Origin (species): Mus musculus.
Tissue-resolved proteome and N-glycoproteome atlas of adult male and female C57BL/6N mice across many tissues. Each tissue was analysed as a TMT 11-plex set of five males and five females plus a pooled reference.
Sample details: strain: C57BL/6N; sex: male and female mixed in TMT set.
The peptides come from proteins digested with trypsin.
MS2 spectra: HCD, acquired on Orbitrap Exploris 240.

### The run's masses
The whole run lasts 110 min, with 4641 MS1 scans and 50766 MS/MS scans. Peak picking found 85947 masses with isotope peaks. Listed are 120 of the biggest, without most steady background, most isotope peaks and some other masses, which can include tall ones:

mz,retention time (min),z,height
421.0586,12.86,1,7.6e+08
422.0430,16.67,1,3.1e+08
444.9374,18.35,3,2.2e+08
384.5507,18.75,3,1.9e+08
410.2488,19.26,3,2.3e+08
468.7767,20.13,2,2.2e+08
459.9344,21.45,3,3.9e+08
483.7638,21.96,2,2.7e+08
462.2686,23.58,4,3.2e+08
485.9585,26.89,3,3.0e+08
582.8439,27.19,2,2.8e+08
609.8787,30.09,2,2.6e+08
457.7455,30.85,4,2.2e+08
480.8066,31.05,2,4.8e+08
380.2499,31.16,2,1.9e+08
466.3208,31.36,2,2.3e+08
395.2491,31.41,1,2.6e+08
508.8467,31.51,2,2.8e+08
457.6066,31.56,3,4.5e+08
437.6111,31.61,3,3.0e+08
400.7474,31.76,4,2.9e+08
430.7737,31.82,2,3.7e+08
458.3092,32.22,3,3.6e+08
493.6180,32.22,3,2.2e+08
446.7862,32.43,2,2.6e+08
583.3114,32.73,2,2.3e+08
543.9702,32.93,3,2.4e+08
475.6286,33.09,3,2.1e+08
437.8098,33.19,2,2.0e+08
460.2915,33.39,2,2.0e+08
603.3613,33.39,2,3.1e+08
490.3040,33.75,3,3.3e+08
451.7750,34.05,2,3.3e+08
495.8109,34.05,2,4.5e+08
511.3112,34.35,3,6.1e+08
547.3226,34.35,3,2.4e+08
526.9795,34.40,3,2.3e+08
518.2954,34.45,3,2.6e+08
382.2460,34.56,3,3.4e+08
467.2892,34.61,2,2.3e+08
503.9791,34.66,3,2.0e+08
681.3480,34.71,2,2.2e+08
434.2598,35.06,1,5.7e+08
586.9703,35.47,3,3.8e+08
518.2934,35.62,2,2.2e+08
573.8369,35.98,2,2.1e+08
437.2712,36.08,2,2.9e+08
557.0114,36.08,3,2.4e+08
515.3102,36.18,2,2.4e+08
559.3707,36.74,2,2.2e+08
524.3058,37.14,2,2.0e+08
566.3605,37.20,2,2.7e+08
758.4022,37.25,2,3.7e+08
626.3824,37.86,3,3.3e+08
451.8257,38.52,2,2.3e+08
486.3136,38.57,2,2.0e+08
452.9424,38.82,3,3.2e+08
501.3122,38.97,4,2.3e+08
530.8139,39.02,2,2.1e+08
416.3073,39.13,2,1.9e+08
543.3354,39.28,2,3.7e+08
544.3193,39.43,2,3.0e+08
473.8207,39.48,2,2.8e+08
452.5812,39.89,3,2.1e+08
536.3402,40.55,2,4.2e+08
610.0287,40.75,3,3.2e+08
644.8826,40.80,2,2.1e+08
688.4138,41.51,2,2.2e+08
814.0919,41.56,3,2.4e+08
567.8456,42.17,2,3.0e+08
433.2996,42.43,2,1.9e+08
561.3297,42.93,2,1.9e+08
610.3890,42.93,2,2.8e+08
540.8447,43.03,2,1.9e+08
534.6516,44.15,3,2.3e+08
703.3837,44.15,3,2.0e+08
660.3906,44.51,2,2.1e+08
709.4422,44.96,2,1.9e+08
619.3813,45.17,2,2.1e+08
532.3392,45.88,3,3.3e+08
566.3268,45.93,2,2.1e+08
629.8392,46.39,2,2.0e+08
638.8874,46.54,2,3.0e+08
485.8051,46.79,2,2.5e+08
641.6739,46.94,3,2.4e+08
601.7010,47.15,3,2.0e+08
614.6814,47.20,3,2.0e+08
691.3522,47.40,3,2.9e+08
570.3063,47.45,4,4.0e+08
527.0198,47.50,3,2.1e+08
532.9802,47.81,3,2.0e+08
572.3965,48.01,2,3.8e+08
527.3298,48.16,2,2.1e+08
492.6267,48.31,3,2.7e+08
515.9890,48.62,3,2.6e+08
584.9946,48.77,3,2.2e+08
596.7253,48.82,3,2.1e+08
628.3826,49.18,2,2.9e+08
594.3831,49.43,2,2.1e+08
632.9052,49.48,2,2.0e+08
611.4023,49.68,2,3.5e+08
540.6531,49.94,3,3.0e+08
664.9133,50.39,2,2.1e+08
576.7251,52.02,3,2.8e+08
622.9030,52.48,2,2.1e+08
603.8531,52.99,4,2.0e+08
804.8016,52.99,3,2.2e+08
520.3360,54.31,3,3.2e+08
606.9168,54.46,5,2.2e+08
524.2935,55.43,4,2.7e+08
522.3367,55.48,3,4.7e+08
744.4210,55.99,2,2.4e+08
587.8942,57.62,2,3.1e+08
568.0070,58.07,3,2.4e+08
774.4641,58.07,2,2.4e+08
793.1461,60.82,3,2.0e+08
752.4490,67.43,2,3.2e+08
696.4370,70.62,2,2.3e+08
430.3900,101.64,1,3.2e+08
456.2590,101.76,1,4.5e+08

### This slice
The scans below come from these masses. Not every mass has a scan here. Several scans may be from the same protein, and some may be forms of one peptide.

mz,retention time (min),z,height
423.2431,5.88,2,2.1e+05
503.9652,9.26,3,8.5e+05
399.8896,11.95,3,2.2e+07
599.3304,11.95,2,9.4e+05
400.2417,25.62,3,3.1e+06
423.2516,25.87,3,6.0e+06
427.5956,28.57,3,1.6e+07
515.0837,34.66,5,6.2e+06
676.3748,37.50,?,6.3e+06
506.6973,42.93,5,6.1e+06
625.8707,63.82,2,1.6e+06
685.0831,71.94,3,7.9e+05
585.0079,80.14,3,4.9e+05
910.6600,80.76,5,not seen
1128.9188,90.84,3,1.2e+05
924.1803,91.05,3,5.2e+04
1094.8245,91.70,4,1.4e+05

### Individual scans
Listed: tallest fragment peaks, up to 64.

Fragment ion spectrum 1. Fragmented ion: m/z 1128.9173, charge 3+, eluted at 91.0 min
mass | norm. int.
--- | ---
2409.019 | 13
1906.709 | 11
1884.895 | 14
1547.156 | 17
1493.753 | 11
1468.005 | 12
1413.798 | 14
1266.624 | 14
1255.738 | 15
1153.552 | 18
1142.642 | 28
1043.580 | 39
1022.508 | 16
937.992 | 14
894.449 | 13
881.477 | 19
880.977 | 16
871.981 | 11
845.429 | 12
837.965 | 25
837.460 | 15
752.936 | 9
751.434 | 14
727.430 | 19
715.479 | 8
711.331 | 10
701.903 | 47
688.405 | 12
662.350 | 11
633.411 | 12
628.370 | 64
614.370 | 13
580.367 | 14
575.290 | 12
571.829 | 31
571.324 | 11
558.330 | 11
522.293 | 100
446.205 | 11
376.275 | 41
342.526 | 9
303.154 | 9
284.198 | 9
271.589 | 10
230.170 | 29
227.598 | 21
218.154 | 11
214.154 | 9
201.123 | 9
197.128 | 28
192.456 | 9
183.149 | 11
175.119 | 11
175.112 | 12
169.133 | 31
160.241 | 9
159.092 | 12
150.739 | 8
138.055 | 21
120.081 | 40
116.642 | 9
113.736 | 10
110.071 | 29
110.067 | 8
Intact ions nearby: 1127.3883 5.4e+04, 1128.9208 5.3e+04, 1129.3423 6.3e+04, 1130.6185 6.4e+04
Peak labels:
175.119	y1 +R
894.449	y6
1022.508	y7 +Q
1153.552	y8 +M
1266.624	y9 +L
1493.753	y11 +VQ
1043.580	b5
522.293	b5++
1142.642	b6 +V
571.829	b6++
1255.738	b7 +L
628.370	b7++
701.903	b8++ +F
751.434	b9++ +V
837.460	b11++ +GD
880.977	b12++ +S
871.981	b12-H2O++
937.992	b13-NH3++
446.205	int. SMVQ
120.081	imm. F
159.092	imm. W
230.170	intact tag
837.965	b11++ M+1
881.477	b12++ M+1
Leading candidate: [TMT6plex]-DK[TMT6plex]EPDVLFVGDSMVQLMQQYEIWR - near certain

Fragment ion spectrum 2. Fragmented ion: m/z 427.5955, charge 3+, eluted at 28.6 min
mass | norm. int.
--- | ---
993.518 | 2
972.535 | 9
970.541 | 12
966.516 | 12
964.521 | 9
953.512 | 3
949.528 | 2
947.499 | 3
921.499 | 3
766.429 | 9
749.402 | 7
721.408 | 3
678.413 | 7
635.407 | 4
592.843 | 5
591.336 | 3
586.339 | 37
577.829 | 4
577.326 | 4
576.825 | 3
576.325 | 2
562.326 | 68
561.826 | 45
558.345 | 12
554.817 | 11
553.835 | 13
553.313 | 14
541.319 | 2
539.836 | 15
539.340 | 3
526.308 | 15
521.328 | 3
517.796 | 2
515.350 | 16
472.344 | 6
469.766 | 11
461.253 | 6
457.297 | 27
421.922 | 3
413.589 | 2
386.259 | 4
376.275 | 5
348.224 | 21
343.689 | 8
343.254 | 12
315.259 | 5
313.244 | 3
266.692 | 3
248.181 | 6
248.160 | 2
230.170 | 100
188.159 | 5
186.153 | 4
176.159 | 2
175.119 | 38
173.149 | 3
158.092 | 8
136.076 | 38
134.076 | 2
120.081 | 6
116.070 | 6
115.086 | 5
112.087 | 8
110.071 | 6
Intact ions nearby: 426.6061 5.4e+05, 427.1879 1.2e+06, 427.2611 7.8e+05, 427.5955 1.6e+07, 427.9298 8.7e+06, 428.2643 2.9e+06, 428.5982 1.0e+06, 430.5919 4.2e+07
Peak labels: none made
Leading candidate: no peptide assigned

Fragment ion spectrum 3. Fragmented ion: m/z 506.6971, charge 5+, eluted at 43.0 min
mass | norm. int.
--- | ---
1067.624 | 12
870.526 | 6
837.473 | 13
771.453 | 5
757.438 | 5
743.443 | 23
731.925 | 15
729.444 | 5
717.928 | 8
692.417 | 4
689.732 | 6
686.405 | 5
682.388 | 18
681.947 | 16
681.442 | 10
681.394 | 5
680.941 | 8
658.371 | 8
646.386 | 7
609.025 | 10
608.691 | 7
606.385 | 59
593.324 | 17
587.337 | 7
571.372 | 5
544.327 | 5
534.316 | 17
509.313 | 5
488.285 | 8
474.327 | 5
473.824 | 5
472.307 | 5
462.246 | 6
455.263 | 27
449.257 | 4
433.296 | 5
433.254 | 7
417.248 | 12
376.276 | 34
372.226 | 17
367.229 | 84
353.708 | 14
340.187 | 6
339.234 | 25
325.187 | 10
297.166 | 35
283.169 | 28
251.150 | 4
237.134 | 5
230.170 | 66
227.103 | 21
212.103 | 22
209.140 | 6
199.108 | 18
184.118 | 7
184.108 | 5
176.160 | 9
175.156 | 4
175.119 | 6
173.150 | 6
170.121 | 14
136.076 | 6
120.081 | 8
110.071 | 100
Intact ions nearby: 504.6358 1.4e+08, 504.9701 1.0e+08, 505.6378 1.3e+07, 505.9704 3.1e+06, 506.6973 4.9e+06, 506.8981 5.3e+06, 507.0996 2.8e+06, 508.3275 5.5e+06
Peak labels:
376.276	y1 +K[TMT6plex]
606.385	y3 +VM
743.443	y4 +H
372.226	y4++
1067.624	y7 +PNL
534.316	y7++
608.691	y12+++
646.386	y13+++ +L
367.229	b1 +[TMT6plex]-H
184.118	b1++
593.324	b3 +PE
297.166	b3++
353.708	b4++ +L
417.248	b7+++ +ADK[TMT6plex]
682.388	b8++ +N
455.263	b8+++
731.925	b9++ +V
488.285	b9+++
837.473	b11++ +PN
771.453	b10-H2O++
339.234	a1
184.108	int. PN-CO
199.108	int. PE-CO
209.140	int. HV-CO
212.103	int. PN
227.103	int. PE
237.134	int. HV
251.150	int. LH
325.187	int. PNL
340.187	int. PEL
462.246	int. PNLH
472.307	int. K[TMT6plex]N
544.327	int. ADK[TMT6plex]
571.372	int. K[TMT6plex]NV
587.337	int. DK[TMT6plex]N
658.371	int. ADK[TMT6plex]N
686.405	int. DK[TMT6plex]NV
110.071	imm. H
230.170	intact tag
609.025	y12+++ M+1
Leading candidate: [TMT6plex]-HPELADK[TMT6plex]NVPNLHVMK[TMT6plex] - near certain

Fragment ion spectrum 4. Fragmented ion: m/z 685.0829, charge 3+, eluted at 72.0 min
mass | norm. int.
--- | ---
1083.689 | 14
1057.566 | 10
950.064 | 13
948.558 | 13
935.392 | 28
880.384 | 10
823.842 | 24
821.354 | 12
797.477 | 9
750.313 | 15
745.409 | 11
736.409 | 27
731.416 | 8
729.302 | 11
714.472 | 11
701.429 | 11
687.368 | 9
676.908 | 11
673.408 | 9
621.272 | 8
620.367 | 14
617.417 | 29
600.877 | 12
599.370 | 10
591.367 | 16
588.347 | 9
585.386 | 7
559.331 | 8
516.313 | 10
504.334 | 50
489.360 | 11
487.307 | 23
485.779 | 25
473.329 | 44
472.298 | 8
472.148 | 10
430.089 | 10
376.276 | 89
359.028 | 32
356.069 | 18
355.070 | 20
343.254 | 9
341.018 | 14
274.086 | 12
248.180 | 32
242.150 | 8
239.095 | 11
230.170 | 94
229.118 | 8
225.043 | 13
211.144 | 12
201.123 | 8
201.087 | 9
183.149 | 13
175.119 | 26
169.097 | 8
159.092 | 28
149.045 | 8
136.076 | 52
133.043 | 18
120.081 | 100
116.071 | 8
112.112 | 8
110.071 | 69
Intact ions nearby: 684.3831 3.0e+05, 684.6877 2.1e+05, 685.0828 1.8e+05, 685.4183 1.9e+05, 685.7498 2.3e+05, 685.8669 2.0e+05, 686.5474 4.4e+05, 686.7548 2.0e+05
Peak labels:
175.119	y1 +R
588.347	y5
701.429	y6 +L
1083.689	y10
472.298	b2 +[TMT6plex]-EI
585.386	b3 +I
485.779	b6++ +RND
620.367	b9++ +GVL
676.908	b10++ +L
797.477	b12++ +LQ
230.170	intact tag
Leading candidate: [TMT6plex]-EIIRNDGVLLLQALTR - very likely

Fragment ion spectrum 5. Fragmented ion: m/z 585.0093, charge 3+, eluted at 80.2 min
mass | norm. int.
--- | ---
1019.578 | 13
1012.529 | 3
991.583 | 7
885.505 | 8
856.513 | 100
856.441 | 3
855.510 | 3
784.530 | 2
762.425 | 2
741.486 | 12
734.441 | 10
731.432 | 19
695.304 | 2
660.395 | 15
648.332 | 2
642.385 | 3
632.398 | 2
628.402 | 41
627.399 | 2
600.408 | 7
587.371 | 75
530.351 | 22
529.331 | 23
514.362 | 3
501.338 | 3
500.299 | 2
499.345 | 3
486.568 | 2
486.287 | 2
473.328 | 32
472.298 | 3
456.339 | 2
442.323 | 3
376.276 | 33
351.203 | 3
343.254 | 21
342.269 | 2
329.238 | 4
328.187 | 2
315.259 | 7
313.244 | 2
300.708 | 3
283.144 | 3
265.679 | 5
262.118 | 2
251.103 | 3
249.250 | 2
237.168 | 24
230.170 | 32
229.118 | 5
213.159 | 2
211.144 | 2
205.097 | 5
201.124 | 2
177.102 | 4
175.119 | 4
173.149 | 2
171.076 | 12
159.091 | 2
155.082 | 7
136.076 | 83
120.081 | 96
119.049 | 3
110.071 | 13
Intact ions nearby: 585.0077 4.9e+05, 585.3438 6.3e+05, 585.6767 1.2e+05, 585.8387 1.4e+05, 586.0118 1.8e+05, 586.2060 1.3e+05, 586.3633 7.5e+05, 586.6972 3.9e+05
Peak labels:
376.276	y1 +K[TMT6plex]
473.328	y2 +P
237.168	y2++
530.351	y3 +G
265.679	y3++
587.371	y4 +G
734.441	y5 +F
1012.529	y7 +DY
343.254	b1 +[TMT6plex]-I
529.331	b2 +W
628.402	b3 +V
741.486	b4 +L
856.513	b5 +D
1019.578	b6 +Y
315.259	a1
501.338	a2
600.408	a3
991.583	a6
155.082	int. GP
177.102	int. FG-CO
201.124	int. LD-CO
205.097	int. FG
213.159	int. VL
229.118	int. LD
262.118	int. FGG
328.187	int. VLD
120.081	imm. F
136.076	imm. Y
159.091	imm. W
230.170	intact tag
Leading candidate: [TMT6plex]-IWVLDYFGGPK[TMT6plex] - near certain

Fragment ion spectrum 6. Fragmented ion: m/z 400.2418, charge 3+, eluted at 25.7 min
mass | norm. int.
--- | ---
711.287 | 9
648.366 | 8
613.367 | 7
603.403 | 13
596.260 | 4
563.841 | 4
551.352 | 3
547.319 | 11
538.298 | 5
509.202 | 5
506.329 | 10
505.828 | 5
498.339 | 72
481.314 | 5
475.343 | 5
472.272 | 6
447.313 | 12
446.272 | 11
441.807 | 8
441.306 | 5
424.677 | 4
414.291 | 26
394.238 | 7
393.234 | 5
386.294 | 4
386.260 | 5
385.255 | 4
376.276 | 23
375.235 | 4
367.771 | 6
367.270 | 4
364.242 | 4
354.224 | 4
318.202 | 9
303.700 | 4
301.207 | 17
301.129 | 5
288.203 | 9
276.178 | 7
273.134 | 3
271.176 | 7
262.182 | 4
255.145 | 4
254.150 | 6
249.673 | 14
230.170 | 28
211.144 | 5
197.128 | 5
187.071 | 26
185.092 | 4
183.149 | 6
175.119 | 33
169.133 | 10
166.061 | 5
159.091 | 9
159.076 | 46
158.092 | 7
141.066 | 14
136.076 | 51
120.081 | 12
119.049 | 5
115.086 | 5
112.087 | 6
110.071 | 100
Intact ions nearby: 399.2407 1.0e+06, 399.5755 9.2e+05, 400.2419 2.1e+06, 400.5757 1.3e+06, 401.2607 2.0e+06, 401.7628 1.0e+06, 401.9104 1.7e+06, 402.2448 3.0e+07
Peak labels:
175.119	y1 +R
288.203	y2 +L
375.235	y3 +S
446.272	y4 +A
547.319	y5 +T
648.366	y6 +T
301.207	b1 +[TMT6plex]-A
414.291	b2 +L
551.352	b3 +H
276.178	b3++
158.092	y1-NH3
271.176	y2-NH3
386.294	a2
394.238	parent-H2O+++
110.071	imm. H
112.087	imm. R-NH3
230.170	intact tag
Leading candidate: [TMT6plex]-ALHTTASLR - near certain

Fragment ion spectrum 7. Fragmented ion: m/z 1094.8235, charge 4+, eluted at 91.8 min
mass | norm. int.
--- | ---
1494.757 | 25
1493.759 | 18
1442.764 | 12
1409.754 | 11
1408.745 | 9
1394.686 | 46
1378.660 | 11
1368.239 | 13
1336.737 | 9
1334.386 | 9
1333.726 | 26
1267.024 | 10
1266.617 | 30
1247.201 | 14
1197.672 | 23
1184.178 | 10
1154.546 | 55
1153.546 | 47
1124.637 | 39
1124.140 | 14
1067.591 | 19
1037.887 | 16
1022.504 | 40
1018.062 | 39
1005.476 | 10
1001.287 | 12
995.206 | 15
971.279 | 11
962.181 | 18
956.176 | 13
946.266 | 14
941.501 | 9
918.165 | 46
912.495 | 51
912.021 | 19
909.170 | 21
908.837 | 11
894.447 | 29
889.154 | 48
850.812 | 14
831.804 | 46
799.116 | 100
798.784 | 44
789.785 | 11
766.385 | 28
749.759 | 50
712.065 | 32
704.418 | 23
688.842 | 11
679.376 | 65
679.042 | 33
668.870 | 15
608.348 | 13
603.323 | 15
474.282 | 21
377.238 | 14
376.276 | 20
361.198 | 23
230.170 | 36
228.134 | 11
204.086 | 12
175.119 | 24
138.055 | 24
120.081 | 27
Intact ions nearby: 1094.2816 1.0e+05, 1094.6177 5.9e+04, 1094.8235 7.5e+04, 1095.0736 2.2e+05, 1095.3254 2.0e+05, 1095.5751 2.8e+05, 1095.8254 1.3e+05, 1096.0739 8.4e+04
Compared with scan 1, this peptide measures about 991.53 Da heavier. The peaks in common include scan 1's y1, y6, y7, y8, y9 and y11. Moved by the same mass, divided by the ion's charge: that scan's b5++ to 1018.062 (b11++ here), b6++ to 1067.591 (b12++ here), b7++ to 1124.140 (b13++ here), b8++ to 1197.672 (b14++ here), b9++ to 1247.201 (b15++ here).
Peak labels:
175.119	y1 +R
361.198	y2 +W
474.282	y3 +I
603.323	y4 +E
766.385	y5 +Y
894.447	y6 +Q
1022.504	y7 +Q
1153.546	y8 +M
1266.617	y9 +L
1394.686	y10 +Q
1493.759	y11 +V
377.238	b1 +[TMT6plex]-F
704.418	b4 +VLD
1336.737	b7 +C[Carbamidomethyl]K[TMT6plex]D
668.870	b7++
912.021	b9++ +K[TMT6plex]E
608.348	b9+++
1018.062	b11++ +PD
679.042	b11+++
1067.591	b12++ +V
712.065	b12+++
1124.140	b13++ +L
749.759	b13+++
1197.672	b14++ +F
798.784	b14+++
1247.201	b15++ +V
831.804	b15+++
850.812	b16+++ +G
889.154	b17+++ +D
918.165	b18+++ +S
1005.476	y7-NH3
688.842	y10-H2O++
1368.239	b18-NH3++
228.134	int. VQ
120.081	imm. F
230.170	intact tag
679.376	b11+++ M+1
799.116	b14+++ M+1
1154.546	y8 M+1
1494.757	y11 M+1
Leading candidate: [TMT6plex]-FVLDC[Carbamidomethyl]K[TMT6plex]DK[TMT6plex]EPDVLFVGDSMVQLMQQYEIWR - near certain

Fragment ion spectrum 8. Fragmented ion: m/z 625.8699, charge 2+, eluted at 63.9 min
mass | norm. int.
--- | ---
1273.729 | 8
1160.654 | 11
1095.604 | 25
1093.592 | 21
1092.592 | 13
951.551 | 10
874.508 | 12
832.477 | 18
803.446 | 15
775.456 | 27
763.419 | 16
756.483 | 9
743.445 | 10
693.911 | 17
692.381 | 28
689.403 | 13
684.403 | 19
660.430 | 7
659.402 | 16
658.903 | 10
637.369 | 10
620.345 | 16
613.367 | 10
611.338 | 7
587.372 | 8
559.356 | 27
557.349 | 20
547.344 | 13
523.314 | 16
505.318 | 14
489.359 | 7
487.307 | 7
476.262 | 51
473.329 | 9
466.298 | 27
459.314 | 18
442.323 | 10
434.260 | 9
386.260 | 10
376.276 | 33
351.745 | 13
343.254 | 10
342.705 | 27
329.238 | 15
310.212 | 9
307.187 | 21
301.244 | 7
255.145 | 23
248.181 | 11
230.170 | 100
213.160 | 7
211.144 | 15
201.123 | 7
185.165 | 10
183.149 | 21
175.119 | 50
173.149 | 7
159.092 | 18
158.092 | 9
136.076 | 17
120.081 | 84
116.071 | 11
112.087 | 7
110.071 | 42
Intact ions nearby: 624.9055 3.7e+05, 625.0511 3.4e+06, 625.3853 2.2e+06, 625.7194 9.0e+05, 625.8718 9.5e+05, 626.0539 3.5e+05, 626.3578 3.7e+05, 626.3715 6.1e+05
Peak labels:
175.119	y1 +R
559.356	y5
692.381	b4
763.419	b5 +A
158.092	y1-NH3
112.087	imm. R-NH3
120.081	imm. F
230.170	intact tag
Leading candidate: [TMT6plex]-FSLDALSLR - near certain

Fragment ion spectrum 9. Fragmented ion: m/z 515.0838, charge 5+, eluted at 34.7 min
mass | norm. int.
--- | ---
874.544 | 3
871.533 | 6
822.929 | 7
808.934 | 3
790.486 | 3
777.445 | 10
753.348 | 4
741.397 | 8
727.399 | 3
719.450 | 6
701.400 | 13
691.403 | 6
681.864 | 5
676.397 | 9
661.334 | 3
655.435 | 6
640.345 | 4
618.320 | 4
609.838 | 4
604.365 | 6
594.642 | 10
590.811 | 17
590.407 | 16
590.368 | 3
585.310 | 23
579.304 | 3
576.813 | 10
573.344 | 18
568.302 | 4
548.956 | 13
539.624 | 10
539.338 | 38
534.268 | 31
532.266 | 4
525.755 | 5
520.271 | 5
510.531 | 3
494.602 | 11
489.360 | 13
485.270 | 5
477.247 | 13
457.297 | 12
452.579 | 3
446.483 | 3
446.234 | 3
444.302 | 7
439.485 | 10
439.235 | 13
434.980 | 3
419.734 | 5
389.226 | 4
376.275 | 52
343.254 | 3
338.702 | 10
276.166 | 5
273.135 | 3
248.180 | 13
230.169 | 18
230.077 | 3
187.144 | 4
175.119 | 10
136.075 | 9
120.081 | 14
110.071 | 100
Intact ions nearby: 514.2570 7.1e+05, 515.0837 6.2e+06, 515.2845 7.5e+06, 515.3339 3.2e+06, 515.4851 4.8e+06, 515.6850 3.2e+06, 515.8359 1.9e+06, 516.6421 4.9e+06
Peak labels:
175.119	y1 +R
444.302	b2 +[TMT6plex]-TL
573.344	b3 +E
701.400	b4 +Q
419.734	b5++ +H
477.247	b6++ +D
534.268	b7++ +N
590.811	b8++ +I
640.345	b9++ +V
525.755	b7-NH3++
681.864	b10-H2O++
110.071	imm. H
136.075	imm. Y
230.169	intact tag
Leading candidate: [TMT6plex]-TLEQHDNIVTHYK[TMT6plex]NMIR via the M+1 peak - near certain

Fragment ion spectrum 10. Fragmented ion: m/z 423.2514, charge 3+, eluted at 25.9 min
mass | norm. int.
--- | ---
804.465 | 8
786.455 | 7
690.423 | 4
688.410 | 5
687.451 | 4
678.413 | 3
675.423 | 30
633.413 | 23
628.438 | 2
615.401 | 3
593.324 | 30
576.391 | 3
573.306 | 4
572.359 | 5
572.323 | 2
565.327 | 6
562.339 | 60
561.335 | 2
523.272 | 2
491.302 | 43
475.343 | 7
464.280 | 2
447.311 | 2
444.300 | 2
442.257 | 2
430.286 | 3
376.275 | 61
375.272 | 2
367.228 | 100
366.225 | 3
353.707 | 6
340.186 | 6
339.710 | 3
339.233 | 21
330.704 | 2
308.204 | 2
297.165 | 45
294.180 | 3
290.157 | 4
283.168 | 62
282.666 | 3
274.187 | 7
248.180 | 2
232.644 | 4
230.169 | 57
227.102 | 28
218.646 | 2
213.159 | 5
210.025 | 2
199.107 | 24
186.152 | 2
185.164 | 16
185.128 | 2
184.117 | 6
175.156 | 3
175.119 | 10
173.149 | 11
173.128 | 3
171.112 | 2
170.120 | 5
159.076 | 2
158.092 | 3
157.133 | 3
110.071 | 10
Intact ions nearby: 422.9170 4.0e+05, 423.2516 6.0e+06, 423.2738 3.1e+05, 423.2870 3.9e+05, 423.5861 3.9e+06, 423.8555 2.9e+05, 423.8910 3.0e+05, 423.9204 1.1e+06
Relative to scan 3, the neutral mass is about 1261.72 Da lighter. The peaks in common include that scan's b1, b1++, b3, b3++, b4++ and y1.
Peak labels:
376.275	y1 +K[TMT6plex]
491.302	y2 +D
562.339	y3 +A
675.423	y4 +L
804.465	y5 +E
367.228	b1 +[TMT6plex]-H
184.117	b1++
464.280	b2 +P
232.644	b2++
593.324	b3 +E
297.165	b3++
353.707	b4++ +L
786.455	y5-H2O
442.257	y6-H2O++
339.233	a1
565.327	a3
157.133	int. LA-CO
185.128	int. LA
199.107	int. PE-CO
227.102	int. PE
340.186	int. PEL
110.071	imm. H
230.169	intact tag
Leading candidate: [TMT6plex]-HPELADK[TMT6plex] - near certain

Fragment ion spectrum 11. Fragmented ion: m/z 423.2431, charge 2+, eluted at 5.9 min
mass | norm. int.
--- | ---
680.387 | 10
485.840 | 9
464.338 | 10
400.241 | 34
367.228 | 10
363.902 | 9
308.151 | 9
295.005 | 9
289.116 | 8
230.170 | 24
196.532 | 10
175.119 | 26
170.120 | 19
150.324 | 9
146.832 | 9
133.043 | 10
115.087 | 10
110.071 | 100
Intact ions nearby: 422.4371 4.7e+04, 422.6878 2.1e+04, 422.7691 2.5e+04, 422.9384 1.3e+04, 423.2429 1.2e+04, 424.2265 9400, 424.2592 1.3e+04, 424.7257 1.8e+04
Peak labels: none made
Leading candidate: none found

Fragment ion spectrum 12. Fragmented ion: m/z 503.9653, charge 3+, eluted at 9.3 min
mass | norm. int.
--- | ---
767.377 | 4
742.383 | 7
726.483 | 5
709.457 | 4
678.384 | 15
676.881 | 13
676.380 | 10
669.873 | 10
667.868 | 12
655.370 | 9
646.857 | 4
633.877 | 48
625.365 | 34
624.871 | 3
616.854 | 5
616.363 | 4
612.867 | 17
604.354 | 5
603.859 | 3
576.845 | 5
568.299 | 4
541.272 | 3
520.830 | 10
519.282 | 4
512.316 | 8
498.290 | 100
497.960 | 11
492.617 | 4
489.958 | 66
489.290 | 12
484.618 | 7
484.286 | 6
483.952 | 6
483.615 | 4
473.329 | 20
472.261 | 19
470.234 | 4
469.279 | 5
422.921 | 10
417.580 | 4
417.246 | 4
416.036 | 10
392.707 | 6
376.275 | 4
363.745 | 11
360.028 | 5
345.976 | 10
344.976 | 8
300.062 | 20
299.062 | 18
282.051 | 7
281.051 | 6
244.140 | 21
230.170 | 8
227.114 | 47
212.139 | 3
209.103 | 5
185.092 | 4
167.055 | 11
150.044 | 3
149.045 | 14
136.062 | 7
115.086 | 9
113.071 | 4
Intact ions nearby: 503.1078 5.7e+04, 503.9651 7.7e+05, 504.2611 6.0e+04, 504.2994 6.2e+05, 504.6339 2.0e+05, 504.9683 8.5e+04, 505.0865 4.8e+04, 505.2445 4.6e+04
Peak labels:
376.275	y1 +K[TMT6plex]
473.329	y2 +P
726.483	y4 +PR
363.745	y4++
520.830	y7++ +TGR
633.877	y9++ +PE
422.921	y9+++
244.140	b2 +SR
470.234	b4 +PE
392.707	b7++ +TGR
519.282	b9++ +PR
709.457	y4-NH3
512.316	y7-NH3++
624.871	y9-H2O++
625.365	y9-NH3++
227.114	b2-NH3
767.377	b7-NH3
497.960	parent-H2O+++
498.290	parent-NH3+++
541.272	int. PETGR
230.170	intact tag
Leading candidate: SRPETGRPRPK[TMT6plex] - near certain

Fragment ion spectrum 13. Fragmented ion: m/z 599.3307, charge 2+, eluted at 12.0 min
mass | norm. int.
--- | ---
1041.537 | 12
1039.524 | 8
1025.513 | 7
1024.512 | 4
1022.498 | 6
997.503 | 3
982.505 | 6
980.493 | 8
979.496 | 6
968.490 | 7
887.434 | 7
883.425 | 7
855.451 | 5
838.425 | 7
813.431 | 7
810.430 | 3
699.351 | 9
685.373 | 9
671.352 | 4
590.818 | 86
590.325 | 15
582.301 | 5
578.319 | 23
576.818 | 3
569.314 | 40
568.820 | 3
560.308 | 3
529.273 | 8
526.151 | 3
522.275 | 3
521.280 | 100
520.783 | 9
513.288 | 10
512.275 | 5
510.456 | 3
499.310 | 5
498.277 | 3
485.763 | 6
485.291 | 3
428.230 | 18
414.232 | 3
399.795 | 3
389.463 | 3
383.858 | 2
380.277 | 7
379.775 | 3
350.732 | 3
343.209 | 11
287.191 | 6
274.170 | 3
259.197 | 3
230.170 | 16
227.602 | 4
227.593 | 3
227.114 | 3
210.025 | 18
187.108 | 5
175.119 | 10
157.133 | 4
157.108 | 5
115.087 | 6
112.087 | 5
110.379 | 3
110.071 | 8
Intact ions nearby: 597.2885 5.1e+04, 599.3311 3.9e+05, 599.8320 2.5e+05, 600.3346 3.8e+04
Peak labels:
175.119	y1 +R
343.209	y3 +PA
499.310	y4 +R
685.373	y6 +GE
287.191	b1 +[TMT6plex]-G
513.288	b3 +PE
699.351	b5 +GE
855.451	b6 +R
428.230	b6++
512.275	b8++ +PA
157.108	y1-H2O
838.425	b6-NH3
259.197	a1
485.291	a3
671.352	a5
590.325	parent-H2O++
590.818	parent-NH3++
112.087	imm. R-NH3
230.170	intact tag
Leading candidate: [TMT6plex]-GPEGERPAR - near certain

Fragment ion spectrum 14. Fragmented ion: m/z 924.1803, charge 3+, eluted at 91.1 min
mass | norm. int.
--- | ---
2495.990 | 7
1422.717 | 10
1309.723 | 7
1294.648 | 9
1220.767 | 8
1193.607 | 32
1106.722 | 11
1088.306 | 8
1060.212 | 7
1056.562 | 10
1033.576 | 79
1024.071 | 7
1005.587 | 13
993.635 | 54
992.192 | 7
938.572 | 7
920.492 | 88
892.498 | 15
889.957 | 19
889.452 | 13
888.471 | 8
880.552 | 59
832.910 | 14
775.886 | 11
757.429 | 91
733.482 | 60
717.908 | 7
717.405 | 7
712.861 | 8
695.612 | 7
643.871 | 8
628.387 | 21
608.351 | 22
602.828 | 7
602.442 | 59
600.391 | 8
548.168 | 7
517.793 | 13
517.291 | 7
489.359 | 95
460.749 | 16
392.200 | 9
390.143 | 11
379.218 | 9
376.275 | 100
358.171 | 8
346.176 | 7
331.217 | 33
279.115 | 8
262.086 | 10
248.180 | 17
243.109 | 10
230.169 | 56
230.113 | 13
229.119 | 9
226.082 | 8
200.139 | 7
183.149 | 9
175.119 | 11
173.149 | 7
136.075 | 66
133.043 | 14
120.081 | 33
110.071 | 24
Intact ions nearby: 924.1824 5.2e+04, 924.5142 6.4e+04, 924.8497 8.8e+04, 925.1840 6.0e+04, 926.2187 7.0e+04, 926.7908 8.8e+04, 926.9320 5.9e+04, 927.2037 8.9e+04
Peak labels:
376.275	y1 +K[TMT6plex]
489.359	y2 +L
602.442	y3 +L
733.482	y4 +M
880.552	y5 +F
993.635	y6 +L
1106.722	y7 +I
1220.767	y8 +N
331.217	b1 +[TMT6plex]-T
628.387	b4 +PTV
757.429	b5 +E
920.492	b6 +Y
1033.576	b7 +I
1193.607	b8 +C[Carbamidomethyl]
1294.648	b9 +T
1422.717	b10 +Q
600.391	a4
892.498	a6
1005.587	a7
229.119	int. VE
230.113	int. TQ
243.109	int. QN
262.086	int. C[Carbamidomethyl]T
279.115	int. FM
358.171	int. TQQ
390.143	int. C[Carbamidomethyl]TQ
392.200	int. LFM
120.081	imm. F
133.043	imm. C(cam)
136.075	imm. Y
230.169	intact tag
Leading candidate: [TMT6plex]-TPTVEYIC[Carbamidomethyl]TQQNILFMLLK[TMT6plex] - near certain

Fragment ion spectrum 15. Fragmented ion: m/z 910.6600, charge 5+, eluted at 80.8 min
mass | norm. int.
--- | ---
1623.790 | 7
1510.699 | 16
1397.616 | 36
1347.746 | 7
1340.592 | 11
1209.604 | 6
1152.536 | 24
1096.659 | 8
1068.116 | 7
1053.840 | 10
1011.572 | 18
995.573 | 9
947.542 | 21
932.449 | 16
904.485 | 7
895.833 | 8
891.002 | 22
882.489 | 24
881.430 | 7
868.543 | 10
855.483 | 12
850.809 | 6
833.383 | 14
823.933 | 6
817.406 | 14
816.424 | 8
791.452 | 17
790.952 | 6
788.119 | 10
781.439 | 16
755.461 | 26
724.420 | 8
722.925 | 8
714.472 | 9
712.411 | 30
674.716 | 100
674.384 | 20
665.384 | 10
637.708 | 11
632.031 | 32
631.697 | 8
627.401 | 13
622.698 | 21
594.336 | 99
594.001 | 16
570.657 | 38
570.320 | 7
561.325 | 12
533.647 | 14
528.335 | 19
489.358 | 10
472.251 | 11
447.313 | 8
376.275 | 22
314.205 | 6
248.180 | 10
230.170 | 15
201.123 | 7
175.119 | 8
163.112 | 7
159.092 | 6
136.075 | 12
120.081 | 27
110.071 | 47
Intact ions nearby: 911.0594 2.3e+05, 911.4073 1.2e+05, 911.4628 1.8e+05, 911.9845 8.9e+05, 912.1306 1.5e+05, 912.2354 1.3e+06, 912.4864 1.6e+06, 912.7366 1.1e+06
Peak labels:
376.275	y1 +K[TMT6plex]
447.313	y2 +A
724.420	y5 +GGY
781.439	y6 +G
882.489	y7 +T
995.573	y8 +L
528.335	b3 +[TMT6plex]-LAN
627.401	b4 +V
755.461	b5 +Q
868.543	b6 +L
1096.659	b8 +LD
110.071	imm. H
120.081	imm. F
136.075	imm. Y
230.170	intact tag
Leading candidate: [TMT6plex]-LANVQLLDIDGGFVHSDGAISC[Carbamidomethyl]HDMFDFLHLTGGGYAK[TMT6plex] - very likely

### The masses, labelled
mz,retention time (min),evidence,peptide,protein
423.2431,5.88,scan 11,unknown,-
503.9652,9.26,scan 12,SRPETGRPRPK[TMT6plex],Rps10
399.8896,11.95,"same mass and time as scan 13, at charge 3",[TMT6plex]-GPEGERPAR,Rps10
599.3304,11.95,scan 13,[TMT6plex]-GPEGERPAR,Rps10
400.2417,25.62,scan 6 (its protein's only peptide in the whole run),[TMT6plex]-ALHTTASLR,Cd200 (rests on one peptide)
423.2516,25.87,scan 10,[TMT6plex]-HPELADK[TMT6plex],Rps10
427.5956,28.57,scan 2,unknown,-
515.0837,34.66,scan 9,[TMT6plex]-TLEQHDNIVTHYK[TMT6plex]NMIR via the M+1 peak,Uso1
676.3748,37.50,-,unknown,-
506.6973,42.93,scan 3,[TMT6plex]-HPELADK[TMT6plex]NVPNLHVMK[TMT6plex],Rps10
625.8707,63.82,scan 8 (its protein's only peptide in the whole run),[TMT6plex]-FSLDALSLR,Dync1li1 (rests on one peptide)
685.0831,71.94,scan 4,[TMT6plex]-EIIRNDGVLLLQALTR,Uso1
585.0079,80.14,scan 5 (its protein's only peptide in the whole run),[TMT6plex]-IWVLDYFGGPK[TMT6plex],Creg1 (rests on one peptide)
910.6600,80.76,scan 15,[TMT6plex]-LANVQLLDIDGGFVHSDGAISC[Carbamidomethyl]HDMFDFLHLTGGGYAK[TMT6plex],Pafah1b2
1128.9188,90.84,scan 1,[TMT6plex]-DK[TMT6plex]EPDVLFVGDSMVQLMQQYEIWR,Pafah1b2
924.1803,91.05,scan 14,[TMT6plex]-TPTVEYIC[Carbamidomethyl]TQQNILFMLLK[TMT6plex],Cab39
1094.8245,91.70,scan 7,[TMT6plex]-FVLDC[Carbamidomethyl]K[TMT6plex]DK[TMT6plex]EPDVLFVGDSMVQLMQQYEIWR,Pafah1b2

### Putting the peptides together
- Scans 1, 7 and 15: 3 peptides of Platelet-activating factor acetylhydrolase IB subunit alpha2 (Pafah1b2, Q61206). These scans cover residues 31-60 and 167-204 of its 229 residues.
- Scans 3, 10, 12 and 13: 4 peptides of Small ribosomal subunit protein eS10 (Rps10, P63325). These scans cover residues 32-47 and 97-116 of its 165 residues.
- Scans 4 and 9: 2 peptides of General vesicular transport factor p115 (Uso1, Q9Z1Z0). These scans cover residues 180-195 and 644-660 of its 959 residues.